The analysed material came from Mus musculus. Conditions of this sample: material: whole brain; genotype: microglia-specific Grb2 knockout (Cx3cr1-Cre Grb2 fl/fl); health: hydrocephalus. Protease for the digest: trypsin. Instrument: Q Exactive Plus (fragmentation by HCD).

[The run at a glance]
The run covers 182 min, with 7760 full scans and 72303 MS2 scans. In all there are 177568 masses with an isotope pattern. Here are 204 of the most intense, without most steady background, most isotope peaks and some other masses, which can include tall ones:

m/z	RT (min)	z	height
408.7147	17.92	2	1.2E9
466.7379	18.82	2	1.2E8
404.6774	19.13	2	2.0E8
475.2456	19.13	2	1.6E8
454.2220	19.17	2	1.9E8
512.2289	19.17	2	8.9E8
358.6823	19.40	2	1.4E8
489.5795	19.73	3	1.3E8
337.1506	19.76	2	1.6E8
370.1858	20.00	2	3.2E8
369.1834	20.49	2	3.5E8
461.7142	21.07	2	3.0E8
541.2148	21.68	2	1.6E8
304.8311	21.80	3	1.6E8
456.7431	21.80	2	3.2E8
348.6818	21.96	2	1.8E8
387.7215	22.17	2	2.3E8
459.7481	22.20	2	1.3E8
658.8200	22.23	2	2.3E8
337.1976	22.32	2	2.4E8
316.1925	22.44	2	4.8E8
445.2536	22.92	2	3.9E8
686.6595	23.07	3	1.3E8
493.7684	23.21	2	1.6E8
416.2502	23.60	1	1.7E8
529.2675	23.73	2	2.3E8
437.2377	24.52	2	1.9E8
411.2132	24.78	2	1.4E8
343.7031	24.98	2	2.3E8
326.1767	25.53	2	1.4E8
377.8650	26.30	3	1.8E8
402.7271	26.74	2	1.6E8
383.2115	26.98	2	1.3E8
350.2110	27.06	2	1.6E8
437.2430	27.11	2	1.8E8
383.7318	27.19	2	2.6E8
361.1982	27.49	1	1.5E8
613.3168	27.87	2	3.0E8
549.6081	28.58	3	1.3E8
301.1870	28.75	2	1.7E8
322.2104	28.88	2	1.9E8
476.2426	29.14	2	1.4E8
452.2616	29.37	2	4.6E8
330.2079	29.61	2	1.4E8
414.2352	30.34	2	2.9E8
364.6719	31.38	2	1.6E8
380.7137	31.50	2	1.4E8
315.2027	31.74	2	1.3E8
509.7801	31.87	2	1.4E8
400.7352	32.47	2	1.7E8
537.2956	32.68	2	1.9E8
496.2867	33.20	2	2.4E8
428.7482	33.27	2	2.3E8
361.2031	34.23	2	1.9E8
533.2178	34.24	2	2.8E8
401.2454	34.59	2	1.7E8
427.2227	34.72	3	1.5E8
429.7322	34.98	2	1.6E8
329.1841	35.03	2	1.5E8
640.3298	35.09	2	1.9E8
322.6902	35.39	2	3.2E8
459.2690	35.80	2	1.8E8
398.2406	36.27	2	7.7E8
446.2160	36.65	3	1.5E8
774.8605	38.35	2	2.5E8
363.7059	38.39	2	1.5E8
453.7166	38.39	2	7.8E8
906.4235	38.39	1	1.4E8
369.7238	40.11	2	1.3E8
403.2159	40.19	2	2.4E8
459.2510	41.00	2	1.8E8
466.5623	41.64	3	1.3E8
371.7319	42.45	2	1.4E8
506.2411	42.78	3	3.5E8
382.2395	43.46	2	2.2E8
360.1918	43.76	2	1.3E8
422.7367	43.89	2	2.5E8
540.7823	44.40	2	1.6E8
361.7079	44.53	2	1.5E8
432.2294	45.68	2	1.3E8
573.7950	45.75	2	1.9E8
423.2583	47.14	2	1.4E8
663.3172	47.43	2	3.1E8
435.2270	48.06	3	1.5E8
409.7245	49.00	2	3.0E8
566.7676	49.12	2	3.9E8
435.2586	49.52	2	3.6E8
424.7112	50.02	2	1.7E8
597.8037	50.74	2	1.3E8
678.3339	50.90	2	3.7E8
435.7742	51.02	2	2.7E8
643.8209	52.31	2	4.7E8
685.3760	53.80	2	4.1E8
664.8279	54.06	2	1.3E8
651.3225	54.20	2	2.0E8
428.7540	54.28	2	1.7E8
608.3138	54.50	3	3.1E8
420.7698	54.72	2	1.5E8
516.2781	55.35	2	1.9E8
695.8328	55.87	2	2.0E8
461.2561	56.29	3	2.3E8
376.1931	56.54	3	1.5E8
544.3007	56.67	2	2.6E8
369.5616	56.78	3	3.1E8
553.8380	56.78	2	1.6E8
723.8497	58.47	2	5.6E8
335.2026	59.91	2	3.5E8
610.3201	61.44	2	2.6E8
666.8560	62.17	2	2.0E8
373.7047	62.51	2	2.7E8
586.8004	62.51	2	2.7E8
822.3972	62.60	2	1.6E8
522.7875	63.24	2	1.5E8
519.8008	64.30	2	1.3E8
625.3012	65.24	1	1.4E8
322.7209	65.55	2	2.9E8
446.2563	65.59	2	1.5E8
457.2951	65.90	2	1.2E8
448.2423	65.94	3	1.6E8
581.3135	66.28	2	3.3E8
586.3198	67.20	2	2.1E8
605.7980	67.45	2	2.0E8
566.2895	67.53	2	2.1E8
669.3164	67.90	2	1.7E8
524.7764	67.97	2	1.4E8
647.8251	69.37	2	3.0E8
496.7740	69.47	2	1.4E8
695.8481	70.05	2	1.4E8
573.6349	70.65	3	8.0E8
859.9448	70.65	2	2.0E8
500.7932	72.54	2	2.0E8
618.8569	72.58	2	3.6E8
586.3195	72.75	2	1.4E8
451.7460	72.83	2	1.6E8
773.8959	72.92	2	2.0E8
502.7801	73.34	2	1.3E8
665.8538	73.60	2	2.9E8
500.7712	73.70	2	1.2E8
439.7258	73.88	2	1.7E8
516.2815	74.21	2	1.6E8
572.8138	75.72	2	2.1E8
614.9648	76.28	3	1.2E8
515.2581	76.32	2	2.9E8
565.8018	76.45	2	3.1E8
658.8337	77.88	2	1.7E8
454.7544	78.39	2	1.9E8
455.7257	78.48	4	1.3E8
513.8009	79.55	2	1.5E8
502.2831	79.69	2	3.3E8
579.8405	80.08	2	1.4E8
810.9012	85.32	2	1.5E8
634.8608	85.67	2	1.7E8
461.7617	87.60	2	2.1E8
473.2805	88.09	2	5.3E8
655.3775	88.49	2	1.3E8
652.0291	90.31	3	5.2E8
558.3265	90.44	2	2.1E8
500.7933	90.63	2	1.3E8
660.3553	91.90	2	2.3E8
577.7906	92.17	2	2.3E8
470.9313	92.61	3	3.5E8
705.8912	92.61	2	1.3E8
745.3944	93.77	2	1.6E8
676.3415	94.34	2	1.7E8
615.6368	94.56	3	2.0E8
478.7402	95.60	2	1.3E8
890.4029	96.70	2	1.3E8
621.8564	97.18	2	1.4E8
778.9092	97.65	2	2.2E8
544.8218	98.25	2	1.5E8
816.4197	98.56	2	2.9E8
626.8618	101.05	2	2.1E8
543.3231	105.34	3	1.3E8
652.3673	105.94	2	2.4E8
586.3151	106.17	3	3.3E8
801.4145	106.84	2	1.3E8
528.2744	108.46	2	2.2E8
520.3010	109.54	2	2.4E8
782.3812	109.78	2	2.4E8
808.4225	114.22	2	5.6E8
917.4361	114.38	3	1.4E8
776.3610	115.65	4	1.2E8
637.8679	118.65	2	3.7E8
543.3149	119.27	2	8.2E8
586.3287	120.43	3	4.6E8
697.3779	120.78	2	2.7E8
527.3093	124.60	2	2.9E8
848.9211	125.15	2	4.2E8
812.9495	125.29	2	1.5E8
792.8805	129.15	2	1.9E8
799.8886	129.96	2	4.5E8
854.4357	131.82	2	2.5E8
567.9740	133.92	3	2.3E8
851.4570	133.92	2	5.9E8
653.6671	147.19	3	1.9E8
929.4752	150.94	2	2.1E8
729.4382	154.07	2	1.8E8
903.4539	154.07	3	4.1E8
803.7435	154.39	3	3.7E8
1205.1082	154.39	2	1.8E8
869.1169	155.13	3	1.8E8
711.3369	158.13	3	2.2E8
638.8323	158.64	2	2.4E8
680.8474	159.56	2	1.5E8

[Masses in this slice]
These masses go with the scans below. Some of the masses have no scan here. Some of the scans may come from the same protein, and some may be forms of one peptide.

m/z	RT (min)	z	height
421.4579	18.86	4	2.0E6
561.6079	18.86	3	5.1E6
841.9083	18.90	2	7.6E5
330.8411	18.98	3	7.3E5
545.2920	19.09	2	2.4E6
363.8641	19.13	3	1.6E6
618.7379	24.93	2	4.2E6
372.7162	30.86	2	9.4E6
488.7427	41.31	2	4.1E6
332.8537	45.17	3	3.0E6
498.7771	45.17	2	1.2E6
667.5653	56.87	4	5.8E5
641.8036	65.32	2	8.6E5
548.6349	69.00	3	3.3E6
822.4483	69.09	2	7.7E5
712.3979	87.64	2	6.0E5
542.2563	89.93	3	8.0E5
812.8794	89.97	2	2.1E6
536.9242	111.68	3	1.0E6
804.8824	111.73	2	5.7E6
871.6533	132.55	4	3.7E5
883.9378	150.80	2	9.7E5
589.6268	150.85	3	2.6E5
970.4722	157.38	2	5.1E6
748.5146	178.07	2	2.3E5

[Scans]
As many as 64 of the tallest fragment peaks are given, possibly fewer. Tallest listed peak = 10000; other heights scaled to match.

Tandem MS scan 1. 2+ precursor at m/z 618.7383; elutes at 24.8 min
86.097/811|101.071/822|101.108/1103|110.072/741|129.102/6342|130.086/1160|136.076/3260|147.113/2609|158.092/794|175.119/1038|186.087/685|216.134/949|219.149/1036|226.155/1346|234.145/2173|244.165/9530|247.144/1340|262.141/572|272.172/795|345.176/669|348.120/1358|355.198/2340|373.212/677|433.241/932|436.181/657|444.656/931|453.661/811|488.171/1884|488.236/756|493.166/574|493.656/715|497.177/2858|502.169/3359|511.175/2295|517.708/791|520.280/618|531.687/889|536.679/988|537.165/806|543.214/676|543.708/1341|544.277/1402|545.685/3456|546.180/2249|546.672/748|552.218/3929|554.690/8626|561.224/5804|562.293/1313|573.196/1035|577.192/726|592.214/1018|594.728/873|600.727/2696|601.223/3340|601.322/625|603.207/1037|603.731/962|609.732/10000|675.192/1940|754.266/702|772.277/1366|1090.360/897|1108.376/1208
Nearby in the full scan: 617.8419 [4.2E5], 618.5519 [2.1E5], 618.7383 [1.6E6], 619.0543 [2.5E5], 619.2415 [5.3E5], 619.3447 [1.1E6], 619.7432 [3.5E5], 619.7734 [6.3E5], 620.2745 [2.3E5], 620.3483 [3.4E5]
Fragment matches: no assignments
First choice: no reliable match

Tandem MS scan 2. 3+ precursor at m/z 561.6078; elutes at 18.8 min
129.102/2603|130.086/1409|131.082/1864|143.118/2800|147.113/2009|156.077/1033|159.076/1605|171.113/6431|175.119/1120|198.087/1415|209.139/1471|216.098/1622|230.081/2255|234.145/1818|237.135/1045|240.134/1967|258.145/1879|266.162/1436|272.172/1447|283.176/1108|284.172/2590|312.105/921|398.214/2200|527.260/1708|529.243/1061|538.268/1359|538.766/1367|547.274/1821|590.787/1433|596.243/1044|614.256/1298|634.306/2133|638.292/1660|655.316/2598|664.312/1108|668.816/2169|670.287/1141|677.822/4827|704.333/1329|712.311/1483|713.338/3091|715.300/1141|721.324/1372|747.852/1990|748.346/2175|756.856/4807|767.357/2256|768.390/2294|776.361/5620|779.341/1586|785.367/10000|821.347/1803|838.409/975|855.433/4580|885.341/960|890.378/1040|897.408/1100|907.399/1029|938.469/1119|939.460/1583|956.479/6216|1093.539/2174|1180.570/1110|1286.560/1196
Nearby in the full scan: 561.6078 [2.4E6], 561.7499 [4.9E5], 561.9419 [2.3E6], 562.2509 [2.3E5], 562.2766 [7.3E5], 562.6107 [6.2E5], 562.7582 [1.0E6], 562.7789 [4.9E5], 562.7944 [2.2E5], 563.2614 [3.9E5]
Fragment matches: 147.113: y1, 284.172: y2, 398.214: y3, 527.260: y4, 655.316: y5, 855.433: y7, 956.479: y8, 1093.539: y9, 547.274: y9++, 1180.570: y10, 590.787: y10++, 634.306: y11++, 677.822: y12++, 713.338: y13++, 756.856: y14++, 785.367: y15++, 171.113: b2, 258.145: b3, 129.102: y1-H2O, 130.086: y1-NH3, 266.162: y2-H2O, 638.292: y5-NH3, 838.409: y7-NH3, 938.469: y8-H2O, 939.460: y8-NH3, 538.268: y9-H2O++, 538.766: y9-NH3++, 668.816: y12-H2O++, 704.333: y13-H2O++, 747.852: y14-H2O++, 748.346: y14-NH3++, 776.361: y15-H2O++, 240.134: b3-H2O, 897.408: b10-H2O, 143.118: a2, 131.082: internal SA-CO, 159.076: internal SA, 198.087: internal GSA-H2O, 216.098: internal GSA
First choice: LGSASSSHTSIQENHK
Certainty: 0.99
Source protein: Calcium/calmodulin-dependent protein kinase type IV (Camk4, P08414)

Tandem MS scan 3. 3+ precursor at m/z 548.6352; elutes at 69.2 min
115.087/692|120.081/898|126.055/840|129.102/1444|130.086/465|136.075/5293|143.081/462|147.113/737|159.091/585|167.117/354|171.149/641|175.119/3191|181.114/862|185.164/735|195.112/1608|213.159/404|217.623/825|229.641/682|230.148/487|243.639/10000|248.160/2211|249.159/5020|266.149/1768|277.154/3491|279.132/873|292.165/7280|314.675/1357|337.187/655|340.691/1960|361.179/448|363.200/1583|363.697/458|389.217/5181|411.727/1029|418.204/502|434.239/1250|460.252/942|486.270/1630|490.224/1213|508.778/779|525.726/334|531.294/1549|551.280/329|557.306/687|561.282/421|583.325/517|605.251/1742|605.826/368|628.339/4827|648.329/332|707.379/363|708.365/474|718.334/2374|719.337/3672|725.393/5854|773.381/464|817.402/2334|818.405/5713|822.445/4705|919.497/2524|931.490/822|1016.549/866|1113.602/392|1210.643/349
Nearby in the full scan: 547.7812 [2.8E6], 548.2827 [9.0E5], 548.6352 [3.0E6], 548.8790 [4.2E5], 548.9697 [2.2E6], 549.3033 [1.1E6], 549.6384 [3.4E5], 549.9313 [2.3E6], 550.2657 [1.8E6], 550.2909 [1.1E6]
Fragment matches: 175.119: y1, 361.179: y3, 418.204: y4, 266.149: y5++, 314.675: y6++, 363.200: y7++, 411.727: y8++, 460.252: y9++, 508.778: y10++, 557.306: y11++, 1210.643: y12, 605.826: y12++, 143.081: b2, 337.187: b4, 434.239: b5, 531.294: b6, 628.339: b7, 725.393: b8, 822.445: b9, 919.497: b10, 1016.549: b11, 1113.602: b12, 708.365: y7-NH3, 707.379: b8-H2O, 115.087: a2, 292.165: internal PPP, 389.217: internal PPPP, 486.270: internal PPPPP, 551.280: internal PPLGAD, 583.325: internal PPPPPP
First choice: AAPPPPPPPPPPLGADR
Certainty: 0.99
Source protein: Serine/threonine-protein phosphatase 2B catalytic subunit beta isoform (Ppp3cb, P48453)

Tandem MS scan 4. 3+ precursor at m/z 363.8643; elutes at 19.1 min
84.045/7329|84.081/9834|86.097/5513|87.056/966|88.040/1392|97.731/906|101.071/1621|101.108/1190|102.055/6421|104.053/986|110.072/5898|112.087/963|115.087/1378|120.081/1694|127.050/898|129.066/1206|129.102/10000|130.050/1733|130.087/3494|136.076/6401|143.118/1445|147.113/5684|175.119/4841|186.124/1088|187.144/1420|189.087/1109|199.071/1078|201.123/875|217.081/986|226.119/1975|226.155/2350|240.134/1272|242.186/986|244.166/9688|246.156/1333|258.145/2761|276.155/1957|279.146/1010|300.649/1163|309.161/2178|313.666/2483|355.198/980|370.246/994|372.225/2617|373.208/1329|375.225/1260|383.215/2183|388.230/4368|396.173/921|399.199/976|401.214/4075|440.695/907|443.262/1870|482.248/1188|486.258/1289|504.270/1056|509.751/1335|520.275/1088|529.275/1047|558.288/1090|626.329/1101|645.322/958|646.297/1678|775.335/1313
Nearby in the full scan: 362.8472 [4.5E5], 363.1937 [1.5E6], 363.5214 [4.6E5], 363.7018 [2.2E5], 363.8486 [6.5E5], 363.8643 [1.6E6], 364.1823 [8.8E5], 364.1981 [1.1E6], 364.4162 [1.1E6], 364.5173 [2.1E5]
Fragment matches: 147.113: y1, 276.155: y2, 375.225: y3, 504.270: y4, 242.186: b2, 370.246: b3, 129.102: y1-H2O, 130.087: y1-NH3, 258.145: y2-H2O, 486.258: y4-H2O, 101.108: a1, 84.045: Imm-E-H2O, 84.081: Imm-K-NH3, 86.097: Imm-L/I, 101.071: Imm-Q, 102.055: Imm-E
First choice: KLQSEEVEK
Certainty: 0.99
Source protein: Calcium/calmodulin-dependent protein kinase type IV (Camk4, P08414)

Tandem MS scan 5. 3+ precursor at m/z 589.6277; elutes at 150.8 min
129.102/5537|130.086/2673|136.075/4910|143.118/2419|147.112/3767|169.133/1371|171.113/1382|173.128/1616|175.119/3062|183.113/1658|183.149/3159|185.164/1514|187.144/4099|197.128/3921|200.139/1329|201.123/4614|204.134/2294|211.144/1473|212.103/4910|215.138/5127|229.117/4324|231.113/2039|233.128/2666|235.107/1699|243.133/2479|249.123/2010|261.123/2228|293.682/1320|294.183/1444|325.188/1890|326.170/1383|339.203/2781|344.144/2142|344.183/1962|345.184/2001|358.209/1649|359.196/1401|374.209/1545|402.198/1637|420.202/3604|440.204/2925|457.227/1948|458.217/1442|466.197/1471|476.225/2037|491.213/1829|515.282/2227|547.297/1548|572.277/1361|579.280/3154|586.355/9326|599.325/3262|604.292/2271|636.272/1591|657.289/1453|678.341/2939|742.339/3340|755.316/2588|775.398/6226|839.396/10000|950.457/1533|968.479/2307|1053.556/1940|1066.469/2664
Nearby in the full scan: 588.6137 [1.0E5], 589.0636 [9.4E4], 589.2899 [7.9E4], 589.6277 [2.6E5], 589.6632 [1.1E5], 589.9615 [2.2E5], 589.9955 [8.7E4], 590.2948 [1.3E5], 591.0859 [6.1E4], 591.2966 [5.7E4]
Fragment matches: 147.112: y1, 204.134: y2, 466.197: y4, 579.280: y5, 742.339: y6, 839.396: y7, 420.202: y7++, 229.117: b2, 457.227: b4, 604.292: b5, 129.102: y1-H2O, 130.086: y1-NH3, 402.198: y4-CH4SO, 515.282: y5-CH4SO, 678.341: y6-CH4SO, 775.398: y7-CH4SO, 201.123: a2, 325.188: internal PNL, 344.144: internal DLD, 374.209: internal LPY, 491.213: internal DLDF, 636.272: internal PYLM[+15.9949]D, 136.075: Imm-Y
First choice: LDLDFPNLPYLM[+15.9949]DGK
Certainty: 0.99
Source protein: Glutathione S-transferase Mu 5 (Gstm5, P48774)

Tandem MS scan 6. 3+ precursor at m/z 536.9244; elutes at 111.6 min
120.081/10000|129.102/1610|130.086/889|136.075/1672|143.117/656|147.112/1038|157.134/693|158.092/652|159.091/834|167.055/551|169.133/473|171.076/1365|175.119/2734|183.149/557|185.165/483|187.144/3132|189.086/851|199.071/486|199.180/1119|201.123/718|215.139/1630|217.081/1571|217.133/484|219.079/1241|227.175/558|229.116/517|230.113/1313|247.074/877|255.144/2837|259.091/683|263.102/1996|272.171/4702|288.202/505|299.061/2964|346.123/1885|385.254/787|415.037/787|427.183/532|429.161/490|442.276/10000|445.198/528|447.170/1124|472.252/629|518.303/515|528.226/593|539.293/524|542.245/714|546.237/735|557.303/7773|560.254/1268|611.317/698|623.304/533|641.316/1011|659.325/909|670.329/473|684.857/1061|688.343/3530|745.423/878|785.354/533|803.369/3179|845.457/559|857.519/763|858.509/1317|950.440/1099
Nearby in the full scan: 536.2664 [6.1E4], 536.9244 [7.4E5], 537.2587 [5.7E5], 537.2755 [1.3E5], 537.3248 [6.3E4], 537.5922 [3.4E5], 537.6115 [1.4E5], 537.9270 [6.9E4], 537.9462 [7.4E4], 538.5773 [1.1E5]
Fragment matches: 175.119: y1, 272.171: y2, 385.254: y3, 442.276: y4, 557.303: y5, 688.343: y6, 803.369: y7, 950.440: y8, 215.139: b2, 560.254: b5, 659.325: b6, 158.092: y1-NH3, 255.144: y2-NH3, 539.293: y5-H2O, 670.329: y6-H2O, 785.354: y7-H2O, 542.245: b5-H2O, 641.316: b6-H2O, 187.144: a2, 171.076: internal TS-H2O, 189.086: internal TS, 199.071: internal SE-H2O, 201.123: internal EV-CO, 217.081: internal SE, 219.079: internal DM-CO, 229.116: internal EV, 247.074: internal DM, 259.091: internal EE, 263.102: internal FD, 346.123: internal SEE, 447.170: internal TSEE, 120.081: Imm-F
First choice: LTSEEVFDMDGIPR
Certainty: 0.99
Source protein: Serine/threonine-protein phosphatase 2B catalytic subunit beta isoform (Ppp3cb, P48453)

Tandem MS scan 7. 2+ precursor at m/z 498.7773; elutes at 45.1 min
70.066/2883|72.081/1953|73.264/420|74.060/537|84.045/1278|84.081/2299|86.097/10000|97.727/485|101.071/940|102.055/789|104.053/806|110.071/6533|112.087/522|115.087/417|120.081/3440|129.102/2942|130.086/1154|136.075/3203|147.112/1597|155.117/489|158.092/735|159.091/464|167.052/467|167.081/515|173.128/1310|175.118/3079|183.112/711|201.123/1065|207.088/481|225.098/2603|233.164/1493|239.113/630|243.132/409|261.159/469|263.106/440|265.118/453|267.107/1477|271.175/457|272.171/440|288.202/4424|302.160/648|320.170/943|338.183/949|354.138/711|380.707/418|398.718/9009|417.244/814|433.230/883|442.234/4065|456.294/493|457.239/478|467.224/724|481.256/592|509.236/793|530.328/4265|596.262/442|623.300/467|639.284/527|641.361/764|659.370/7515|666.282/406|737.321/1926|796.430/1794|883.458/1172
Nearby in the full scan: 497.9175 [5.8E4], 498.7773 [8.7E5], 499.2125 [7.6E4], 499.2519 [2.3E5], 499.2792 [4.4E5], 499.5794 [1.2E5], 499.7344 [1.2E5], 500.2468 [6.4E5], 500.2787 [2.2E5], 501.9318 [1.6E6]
Fragment matches: 175.118: y1, 288.202: y2, 417.244: y3, 530.328: y4, 659.370: y5, 796.430: y6, 398.718: y6++, 883.458: y7, 442.234: y7++, 201.123: b2, 338.183: b3, 467.224: b4, 158.092: y1-NH3, 271.175: y2-NH3, 641.361: y5-H2O, 433.230: y7-H2O++, 183.112: b2-H2O, 320.170: b3-H2O, 173.128: a2, 207.088: internal SH-H2O, 225.098: internal SH, 239.113: internal HE-CO, 243.132: internal EL, 267.107: internal HE, 354.138: internal SHE, 509.236: internal HELE, 84.045: Imm-E-H2O, 86.097: Imm-L/I, 102.055: Imm-E, 110.071: Imm-H, 112.087: Imm-R-NH3
First choice: LSHELELR
Certainty: 0.99
Source protein: Spectrin beta chain (Sptbn2, Q68FG2)

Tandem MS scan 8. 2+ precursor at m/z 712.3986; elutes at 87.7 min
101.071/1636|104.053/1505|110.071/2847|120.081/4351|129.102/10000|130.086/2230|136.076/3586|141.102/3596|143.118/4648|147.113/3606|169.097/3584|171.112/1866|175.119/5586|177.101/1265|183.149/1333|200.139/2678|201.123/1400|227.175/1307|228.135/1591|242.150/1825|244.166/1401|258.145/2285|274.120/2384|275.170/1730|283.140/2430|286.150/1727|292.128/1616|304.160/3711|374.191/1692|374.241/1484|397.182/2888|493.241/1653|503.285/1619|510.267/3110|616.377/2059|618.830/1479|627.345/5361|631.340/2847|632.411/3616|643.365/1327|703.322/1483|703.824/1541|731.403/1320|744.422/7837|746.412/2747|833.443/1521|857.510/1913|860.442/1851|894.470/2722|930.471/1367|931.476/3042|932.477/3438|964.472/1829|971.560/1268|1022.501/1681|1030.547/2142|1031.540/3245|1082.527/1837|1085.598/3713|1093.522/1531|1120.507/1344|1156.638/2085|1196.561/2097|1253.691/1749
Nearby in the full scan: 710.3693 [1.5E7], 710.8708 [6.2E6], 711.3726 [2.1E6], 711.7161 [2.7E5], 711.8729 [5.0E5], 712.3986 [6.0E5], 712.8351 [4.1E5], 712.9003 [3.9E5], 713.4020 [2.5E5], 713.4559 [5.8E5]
Fragment matches: 147.113: y1, 275.170: y2, 374.241: y3, 503.285: y4, 631.340: y5, 744.422: y6, 857.510: y7, 971.560: y8, 1085.598: y9, 1156.638: y10, 1253.691: y11, 627.345: y11++, 171.112: b2, 129.102: y1-H2O, 130.086: y1-NH3, 258.145: y2-NH3, 618.830: y11-NH3++, 143.118: a2, 283.140: internal PAN, 397.182: internal PANN, 510.267: internal PANNI, 101.071: Imm-Q
First choice: GIPANNIIQEVQK
Certainty: 0.99
Source protein: Cholesterol transporter ABCA5 (Abca5, Q8K448)

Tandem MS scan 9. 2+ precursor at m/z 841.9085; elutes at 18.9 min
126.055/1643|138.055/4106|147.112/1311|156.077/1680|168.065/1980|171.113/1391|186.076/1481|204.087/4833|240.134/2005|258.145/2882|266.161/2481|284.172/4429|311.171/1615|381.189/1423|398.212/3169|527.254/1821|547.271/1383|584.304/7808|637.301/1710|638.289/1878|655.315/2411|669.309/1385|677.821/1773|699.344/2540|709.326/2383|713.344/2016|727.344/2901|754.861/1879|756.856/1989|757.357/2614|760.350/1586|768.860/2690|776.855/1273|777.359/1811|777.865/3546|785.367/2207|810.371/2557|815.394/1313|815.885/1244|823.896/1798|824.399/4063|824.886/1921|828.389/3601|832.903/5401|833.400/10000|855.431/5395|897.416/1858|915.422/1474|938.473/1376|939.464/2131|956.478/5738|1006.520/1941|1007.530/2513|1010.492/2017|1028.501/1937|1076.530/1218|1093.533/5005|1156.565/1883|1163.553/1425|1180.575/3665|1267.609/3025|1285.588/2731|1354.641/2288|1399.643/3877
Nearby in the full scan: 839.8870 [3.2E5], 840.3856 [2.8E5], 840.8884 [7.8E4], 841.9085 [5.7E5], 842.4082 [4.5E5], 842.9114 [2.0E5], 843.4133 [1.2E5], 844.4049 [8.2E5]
Same neutral mass as scan 2, in a different charge state and at about the same time. Recurring here: scan 2's y8, y9, y9++, y10, y12++, y13++, y14++ and y15++.
Fragment matches: 147.112: y1, 284.172: y2, 398.212: y3, 527.254: y4, 655.315: y5, 855.431: y7, 956.478: y8, 1093.533: y9, 547.271: y9++, 1180.575: y10, 1267.609: y11, 1354.641: y12, 677.821: y12++, 713.344: y13++, 756.856: y14++, 785.367: y15++, 171.113: b2, 258.145: b3, 727.344: b8, 828.389: b9, 915.422: b10, 1028.501: b11, 1156.565: b12, 1285.588: b13, 1399.643: b14, 768.860: b15++, 266.161: y2-H2O, 381.189: y3-NH3, 637.301: y5-H2O, 638.289: y5-NH3, 938.473: y8-H2O, 939.464: y8-NH3, 1076.530: y9-NH3, 1163.553: y10-NH3, 669.309: y12-NH3++, 776.855: y15-NH3++, 240.134: b3-H2O, 311.171: b4-H2O, 709.326: b8-H2O, 810.371: b9-H2O, 897.416: b10-H2O, 1010.492: b11-H2O, 760.350: b15-NH3++, 699.344: a8, 832.903: precursor-H2O++, 833.400: precursor-NH3++, 757.357: y14++ 13C, 777.359: y15-NH3++ 13C
First choice: LGSASSSHTSIQENHK
Certainty: 0.99
Source protein: Calcium/calmodulin-dependent protein kinase type IV (Camk4, P08414)

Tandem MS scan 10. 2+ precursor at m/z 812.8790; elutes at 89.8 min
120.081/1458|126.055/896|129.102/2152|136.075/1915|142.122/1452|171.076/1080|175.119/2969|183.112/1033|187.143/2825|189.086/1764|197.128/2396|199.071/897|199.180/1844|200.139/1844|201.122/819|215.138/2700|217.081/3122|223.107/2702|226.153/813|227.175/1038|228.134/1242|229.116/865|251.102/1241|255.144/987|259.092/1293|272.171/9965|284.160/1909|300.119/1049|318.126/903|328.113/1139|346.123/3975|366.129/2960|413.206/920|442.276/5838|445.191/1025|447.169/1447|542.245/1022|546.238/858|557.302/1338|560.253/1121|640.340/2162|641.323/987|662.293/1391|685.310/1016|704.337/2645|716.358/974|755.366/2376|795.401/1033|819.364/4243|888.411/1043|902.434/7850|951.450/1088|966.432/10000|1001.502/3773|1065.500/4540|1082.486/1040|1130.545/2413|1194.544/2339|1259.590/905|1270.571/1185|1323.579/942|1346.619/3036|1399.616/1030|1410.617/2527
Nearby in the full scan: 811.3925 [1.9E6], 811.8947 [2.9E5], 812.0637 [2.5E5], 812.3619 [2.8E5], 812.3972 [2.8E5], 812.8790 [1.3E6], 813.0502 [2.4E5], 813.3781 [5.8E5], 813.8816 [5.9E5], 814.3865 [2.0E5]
Relative to scan 6, the neutral mass is about 15.99 Da heavier. Recurring here: that scan's b2, b5, y1, y2, y4 and y5. Shifted by that mass: scan 6's y6 to 704.337, y7 to 819.364, y8 to 966.432.
Fragment matches: 175.119: y1, 272.171: y2, 442.276: y4, 557.302: y5, 704.337: y6, 819.364: y7, 966.432: y8, 1065.500: y9, 1194.544: y10, 1323.579: y11, 662.293: y11++, 1410.617: y12, 215.138: b2, 560.253: b5, 255.144: y2-NH3, 640.340: y6-CH4SO, 755.366: y7-CH4SO, 902.434: y8-CH4SO, 1001.502: y9-CH4SO, 1130.545: y10-CH4SO, 1259.590: y11-CH4SO, 1346.619: y12-CH4SO, 197.128: b2-H2O, 284.160: b3-H2O, 413.206: b4-H2O, 542.245: b5-H2O, 187.143: a2, 171.076: internal TS-H2O, 189.086: internal TS, 199.071: internal SE-H2O, 201.122: internal EV-CO, 217.081: internal SE, 229.116: internal EV, 259.092: internal EE, 328.113: internal SEE-H2O, 346.123: internal SEE, 445.191: internal SEEV, 447.169: internal TSEE, 120.081: Imm-F
First choice: LTSEEVFDM[+15.9949]DGIPR
Certainty: 0.99
Source protein: Serine/threonine-protein phosphatase 2B catalytic subunit beta isoform (Ppp3cb, P48453)

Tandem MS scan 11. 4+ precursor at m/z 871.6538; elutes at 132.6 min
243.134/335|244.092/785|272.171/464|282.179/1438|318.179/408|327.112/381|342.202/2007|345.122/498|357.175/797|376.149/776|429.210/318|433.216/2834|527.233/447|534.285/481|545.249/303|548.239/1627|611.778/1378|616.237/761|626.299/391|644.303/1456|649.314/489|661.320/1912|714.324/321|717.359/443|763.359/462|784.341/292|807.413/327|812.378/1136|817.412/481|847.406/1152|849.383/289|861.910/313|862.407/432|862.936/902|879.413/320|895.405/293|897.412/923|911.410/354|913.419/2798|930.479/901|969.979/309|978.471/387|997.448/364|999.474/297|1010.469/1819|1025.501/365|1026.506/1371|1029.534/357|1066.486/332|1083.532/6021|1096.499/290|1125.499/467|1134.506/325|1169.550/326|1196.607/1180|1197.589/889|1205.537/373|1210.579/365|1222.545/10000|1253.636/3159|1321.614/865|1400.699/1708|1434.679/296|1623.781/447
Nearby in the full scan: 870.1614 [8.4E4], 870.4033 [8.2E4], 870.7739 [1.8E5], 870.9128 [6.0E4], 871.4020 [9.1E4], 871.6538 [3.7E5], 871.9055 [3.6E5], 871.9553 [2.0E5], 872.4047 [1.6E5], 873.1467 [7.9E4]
Fragment matches: 433.216: y4, 548.239: y5, 661.320: y6, 847.406: y7, 1010.469: y8, 1125.499: y9, 1222.545: y10, 611.778: y10++, 1321.614: y11, 1434.679: y12, 644.303: b6, 1205.537: y10-NH3, 282.179: b3-H2O, 626.299: b6-H2O, 897.412: b9-H2O, 244.092: internal EN, 327.112: internal PSC[+57.0215]-H2O, 345.122: internal PSC[+57.0215], 357.175: internal ENL, 376.149: internal PDY, 616.237: internal PSC[+57.0215]PSS
First choice: VTVPSC[+57.0215]PSSPC[+57.0215]SSVTASTENLVPDYWIDGSNR isolated at M+1
Certainty: 0.90
Source protein: Calcium/calmodulin-dependent protein kinase type IV (Camk4, P08414)

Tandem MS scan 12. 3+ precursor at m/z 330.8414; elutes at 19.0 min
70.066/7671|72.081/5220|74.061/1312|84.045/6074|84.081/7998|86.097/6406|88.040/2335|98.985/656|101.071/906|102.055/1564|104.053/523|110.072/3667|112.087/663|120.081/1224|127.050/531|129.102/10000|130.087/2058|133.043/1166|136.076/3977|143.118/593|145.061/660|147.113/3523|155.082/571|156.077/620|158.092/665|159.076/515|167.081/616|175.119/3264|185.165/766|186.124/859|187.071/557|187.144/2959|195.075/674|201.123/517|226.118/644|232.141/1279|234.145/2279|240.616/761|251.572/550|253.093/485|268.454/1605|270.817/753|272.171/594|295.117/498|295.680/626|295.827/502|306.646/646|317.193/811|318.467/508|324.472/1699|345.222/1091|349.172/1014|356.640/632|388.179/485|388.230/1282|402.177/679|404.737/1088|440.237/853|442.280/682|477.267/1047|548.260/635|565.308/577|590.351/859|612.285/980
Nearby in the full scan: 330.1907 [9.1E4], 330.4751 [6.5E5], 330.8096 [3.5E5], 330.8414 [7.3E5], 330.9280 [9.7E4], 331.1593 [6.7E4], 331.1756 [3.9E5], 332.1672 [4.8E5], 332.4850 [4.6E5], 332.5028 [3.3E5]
Fragment matches: 147.113: y1, 74.061: y1++, 234.145: y2, 349.172: y3, 477.267: y4, 590.351: y5, 295.680: y5++, 129.102: y1-H2O, 130.087: y1-NH3, 88.040: a1, 145.061: a2, 72.081: Imm-V, 84.045: Imm-E-H2O, 84.081: Imm-K-NH3, 86.097: Imm-L/I, 102.055: Imm-E
First choice: DGEVIKDSK
Certainty: 0.99
Source protein: Glial fibrillary acidic protein (Gfap, P03995)

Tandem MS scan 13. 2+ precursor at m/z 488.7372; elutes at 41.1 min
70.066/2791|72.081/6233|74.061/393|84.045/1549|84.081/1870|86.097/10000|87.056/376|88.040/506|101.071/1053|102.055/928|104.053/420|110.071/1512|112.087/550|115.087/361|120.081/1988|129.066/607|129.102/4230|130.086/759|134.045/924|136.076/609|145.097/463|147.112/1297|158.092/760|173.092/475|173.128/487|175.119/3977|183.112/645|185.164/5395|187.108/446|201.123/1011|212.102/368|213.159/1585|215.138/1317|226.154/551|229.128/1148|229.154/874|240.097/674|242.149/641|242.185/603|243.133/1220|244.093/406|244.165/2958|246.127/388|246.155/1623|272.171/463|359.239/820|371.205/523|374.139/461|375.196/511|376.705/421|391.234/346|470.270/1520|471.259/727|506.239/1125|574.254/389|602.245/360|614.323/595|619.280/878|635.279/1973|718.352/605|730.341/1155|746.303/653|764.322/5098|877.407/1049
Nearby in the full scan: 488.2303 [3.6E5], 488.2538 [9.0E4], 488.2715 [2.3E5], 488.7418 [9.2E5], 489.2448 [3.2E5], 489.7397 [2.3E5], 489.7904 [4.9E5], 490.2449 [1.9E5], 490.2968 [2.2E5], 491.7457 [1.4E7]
Fragment matches: 175.119: y1, 635.279: y4, 764.322: y5, 877.407: y6, 213.159: b2, 158.092: y1-NH3, 185.164: a2, 72.081: Imm-V, 84.045: Imm-E-H2O, 86.097: Imm-L/I, 102.055: Imm-E, 110.071: Imm-H, 112.087: Imm-R-NH3, 136.076: Imm-Y
First choice: VLEC[+57.0215]YHR
Certainty: 0.95
Source protein: MAP kinase-activated protein kinase 3 (Mapkapk3, Q3UMW7)

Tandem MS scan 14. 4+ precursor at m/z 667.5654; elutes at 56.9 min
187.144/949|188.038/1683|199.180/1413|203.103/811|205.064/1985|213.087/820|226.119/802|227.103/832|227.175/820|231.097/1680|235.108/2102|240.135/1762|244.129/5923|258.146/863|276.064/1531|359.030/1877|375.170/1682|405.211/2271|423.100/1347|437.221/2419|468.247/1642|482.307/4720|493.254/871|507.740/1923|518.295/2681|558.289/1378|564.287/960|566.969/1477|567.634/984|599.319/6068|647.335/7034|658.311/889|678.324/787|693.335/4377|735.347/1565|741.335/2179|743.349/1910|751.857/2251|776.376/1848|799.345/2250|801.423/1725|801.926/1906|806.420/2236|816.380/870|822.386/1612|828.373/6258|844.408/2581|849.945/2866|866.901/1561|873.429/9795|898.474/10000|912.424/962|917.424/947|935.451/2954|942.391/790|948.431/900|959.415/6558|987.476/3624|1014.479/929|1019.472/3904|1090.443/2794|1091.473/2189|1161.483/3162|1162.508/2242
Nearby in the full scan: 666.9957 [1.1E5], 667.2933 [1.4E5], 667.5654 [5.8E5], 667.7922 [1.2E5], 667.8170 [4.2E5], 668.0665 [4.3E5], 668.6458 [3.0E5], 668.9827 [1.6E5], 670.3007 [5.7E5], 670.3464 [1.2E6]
Fragment matches: 405.211: y3, 518.295: y4, 647.335: y5, 776.376: y6, 873.429: y7, 437.221: y7++, 987.476: y8, 558.289: y9++, 751.857: y12++, 816.380: y13++, 866.901: y14++, 493.254: b4, 564.287: b5, 693.335: b6, 806.420: b7, 935.451: b8, 678.324: y11-H2O++, 743.349: y12-NH3++, 1019.472: b9-NH3
First choice: LNQHAELETEEEEKNPEELTER
Certainty: 0.99
Source protein: G protein-activated inward rectifier potassium channel 2 (Kcnj6, Q0VB45)

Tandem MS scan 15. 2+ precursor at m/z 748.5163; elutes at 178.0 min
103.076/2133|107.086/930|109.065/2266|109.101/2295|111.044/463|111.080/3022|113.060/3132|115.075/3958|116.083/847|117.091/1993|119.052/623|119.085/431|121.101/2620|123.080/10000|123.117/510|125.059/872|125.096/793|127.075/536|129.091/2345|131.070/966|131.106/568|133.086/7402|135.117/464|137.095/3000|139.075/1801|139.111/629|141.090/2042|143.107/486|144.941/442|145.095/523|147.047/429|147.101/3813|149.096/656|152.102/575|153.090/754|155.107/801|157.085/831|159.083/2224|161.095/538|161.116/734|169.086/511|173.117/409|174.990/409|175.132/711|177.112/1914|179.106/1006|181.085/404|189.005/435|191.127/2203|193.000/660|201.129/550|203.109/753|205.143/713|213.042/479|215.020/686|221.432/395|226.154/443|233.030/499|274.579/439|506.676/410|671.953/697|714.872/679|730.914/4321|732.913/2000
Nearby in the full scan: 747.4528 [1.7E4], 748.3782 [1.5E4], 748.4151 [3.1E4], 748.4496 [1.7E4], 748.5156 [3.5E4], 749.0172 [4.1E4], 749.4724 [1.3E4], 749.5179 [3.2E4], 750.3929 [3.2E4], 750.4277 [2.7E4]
Fragment matches: no assignments
First choice: unassigned

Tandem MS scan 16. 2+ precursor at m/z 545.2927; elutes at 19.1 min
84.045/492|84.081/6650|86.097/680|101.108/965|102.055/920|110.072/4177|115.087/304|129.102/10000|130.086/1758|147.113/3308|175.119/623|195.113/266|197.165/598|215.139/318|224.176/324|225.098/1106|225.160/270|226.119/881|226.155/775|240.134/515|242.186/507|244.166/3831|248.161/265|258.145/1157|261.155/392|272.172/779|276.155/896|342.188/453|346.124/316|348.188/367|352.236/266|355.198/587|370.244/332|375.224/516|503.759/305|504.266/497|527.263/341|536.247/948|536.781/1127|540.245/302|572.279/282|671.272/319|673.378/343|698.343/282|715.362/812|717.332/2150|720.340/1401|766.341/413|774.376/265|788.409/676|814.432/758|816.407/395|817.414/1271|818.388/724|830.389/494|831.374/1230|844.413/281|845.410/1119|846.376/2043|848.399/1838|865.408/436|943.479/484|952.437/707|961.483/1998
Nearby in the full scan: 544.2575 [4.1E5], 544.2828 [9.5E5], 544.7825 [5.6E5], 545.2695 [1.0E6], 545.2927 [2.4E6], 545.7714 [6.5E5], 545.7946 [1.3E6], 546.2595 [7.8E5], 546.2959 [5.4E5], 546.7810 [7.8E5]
The same neutral mass as scan 4, in a different charge state and at about the same time. Shared peaks include that scan's b2, b3, y1, y2, y3 and y4.
Fragment matches: 147.113: y1, 276.155: y2, 375.224: y3, 504.266: y4, 720.340: y6, 848.399: y7, 961.483: y8, 242.186: b2, 370.244: b3, 715.362: b6, 814.432: b7, 943.479: b8, 129.102: y1-H2O, 130.086: y1-NH3, 258.145: y2-H2O, 830.389: y7-H2O, 831.374: y7-NH3, 224.176: b2-H2O, 225.160: b2-NH3, 352.236: b3-H2O, 101.108: a1, 536.781: precursor-NH3++, 346.124: internal SEE, 84.045: Imm-E-H2O, 84.081: Imm-K-NH3, 86.097: Imm-L/I, 102.055: Imm-E
First choice: KLQSEEVEK
Certainty: 0.99
Source protein: Calcium/calmodulin-dependent protein kinase type IV (Camk4, P08414)

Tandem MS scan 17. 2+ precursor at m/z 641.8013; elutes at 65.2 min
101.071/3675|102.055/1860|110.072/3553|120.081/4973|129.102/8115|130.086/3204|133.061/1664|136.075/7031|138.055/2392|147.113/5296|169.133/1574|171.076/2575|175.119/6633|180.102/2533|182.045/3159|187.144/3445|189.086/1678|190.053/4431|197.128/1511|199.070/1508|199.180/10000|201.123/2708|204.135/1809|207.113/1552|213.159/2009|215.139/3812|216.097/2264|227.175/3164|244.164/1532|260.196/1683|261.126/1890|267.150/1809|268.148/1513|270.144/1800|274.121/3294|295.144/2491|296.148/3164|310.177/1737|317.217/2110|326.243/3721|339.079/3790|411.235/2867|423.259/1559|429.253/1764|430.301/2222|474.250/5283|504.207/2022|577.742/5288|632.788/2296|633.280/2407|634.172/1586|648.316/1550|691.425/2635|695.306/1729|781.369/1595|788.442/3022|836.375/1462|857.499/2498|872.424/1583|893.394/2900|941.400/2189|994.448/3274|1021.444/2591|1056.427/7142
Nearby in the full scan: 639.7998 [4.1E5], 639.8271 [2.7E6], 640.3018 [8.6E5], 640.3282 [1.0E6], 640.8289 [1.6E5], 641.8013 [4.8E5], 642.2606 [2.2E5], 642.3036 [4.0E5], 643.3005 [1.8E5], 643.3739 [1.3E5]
Fragment matches: 147.113: y1, 310.177: y2, 423.259: y3, 781.369: y6, 941.400: y7, 1056.427: y8, 227.175: b2, 129.102: y1-H2O, 130.086: y1-NH3, 199.180: a2, 633.280: precursor-NH3++, 101.071: Imm-Q, 136.075: Imm-Y
First choice: LLDC[+57.0215]DQDLYK
Certainty: 0.99
Source protein: G protein-coupled receptor kinase 3 (Grk3, Q3UYH7)

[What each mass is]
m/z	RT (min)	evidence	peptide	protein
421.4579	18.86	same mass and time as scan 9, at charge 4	LGSASSSHTSIQENHK	Camk4
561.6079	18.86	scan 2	LGSASSSHTSIQENHK	Camk4
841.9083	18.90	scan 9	LGSASSSHTSIQENHK	Camk4
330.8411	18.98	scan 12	DGEVIKDSK	Gfap
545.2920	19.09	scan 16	KLQSEEVEK	Camk4
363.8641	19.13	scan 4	KLQSEEVEK	Camk4
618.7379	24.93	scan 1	unlabelled	-
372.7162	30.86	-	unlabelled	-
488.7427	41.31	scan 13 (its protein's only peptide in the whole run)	VLEC[+57.0215]YHR	Mapkapk3 (rests on one peptide)
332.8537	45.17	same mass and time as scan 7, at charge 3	LSHELELR	Sptbn2
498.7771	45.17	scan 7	LSHELELR	Sptbn2
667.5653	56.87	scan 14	LNQHAELETEEEEKNPEELTER	Kcnj6
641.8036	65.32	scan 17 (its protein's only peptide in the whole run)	LLDC[+57.0215]DQDLYK	Grk3 (rests on one peptide)
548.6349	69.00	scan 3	AAPPPPPPPPPPLGADR	Ppp3cb
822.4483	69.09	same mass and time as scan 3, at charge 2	AAPPPPPPPPPPLGADR	Ppp3cb
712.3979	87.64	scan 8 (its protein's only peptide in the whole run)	GIPANNIIQEVQK	Abca5 (rests on one peptide)
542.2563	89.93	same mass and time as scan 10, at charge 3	LTSEEVFDM[+15.9949]DGIPR	Ppp3cb
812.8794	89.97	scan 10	LTSEEVFDM[+15.9949]DGIPR	Ppp3cb
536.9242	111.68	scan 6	LTSEEVFDMDGIPR	Ppp3cb
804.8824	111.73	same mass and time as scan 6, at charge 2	LTSEEVFDMDGIPR	Ppp3cb
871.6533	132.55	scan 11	VTVPSC[+57.0215]PSSPC[+57.0215]SSVTASTENLVPDYWIDGSNR isolated at M+1	Camk4
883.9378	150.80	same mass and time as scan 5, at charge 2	LDLDFPNLPYLM[+15.9949]DGK	Gstm5
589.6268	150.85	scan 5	LDLDFPNLPYLM[+15.9949]DGK	Gstm5
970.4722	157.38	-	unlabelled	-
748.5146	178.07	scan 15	unlabelled	-

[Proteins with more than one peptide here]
- Scans 2, 4, 9, 11 and 16: 3 peptides of Calcium/calmodulin-dependent protein kinase type IV (Camk4, P08414). These scans cover residues 4-35, 335-350 and 393-401 of its 469 residues.
- Scans 3, 6 and 10: 2 peptides of Serine/threonine-protein phosphatase 2B catalytic subunit beta isoform (Ppp3cb, P48453). These scans cover residues 9-25 and 38-51 of its 525 residues.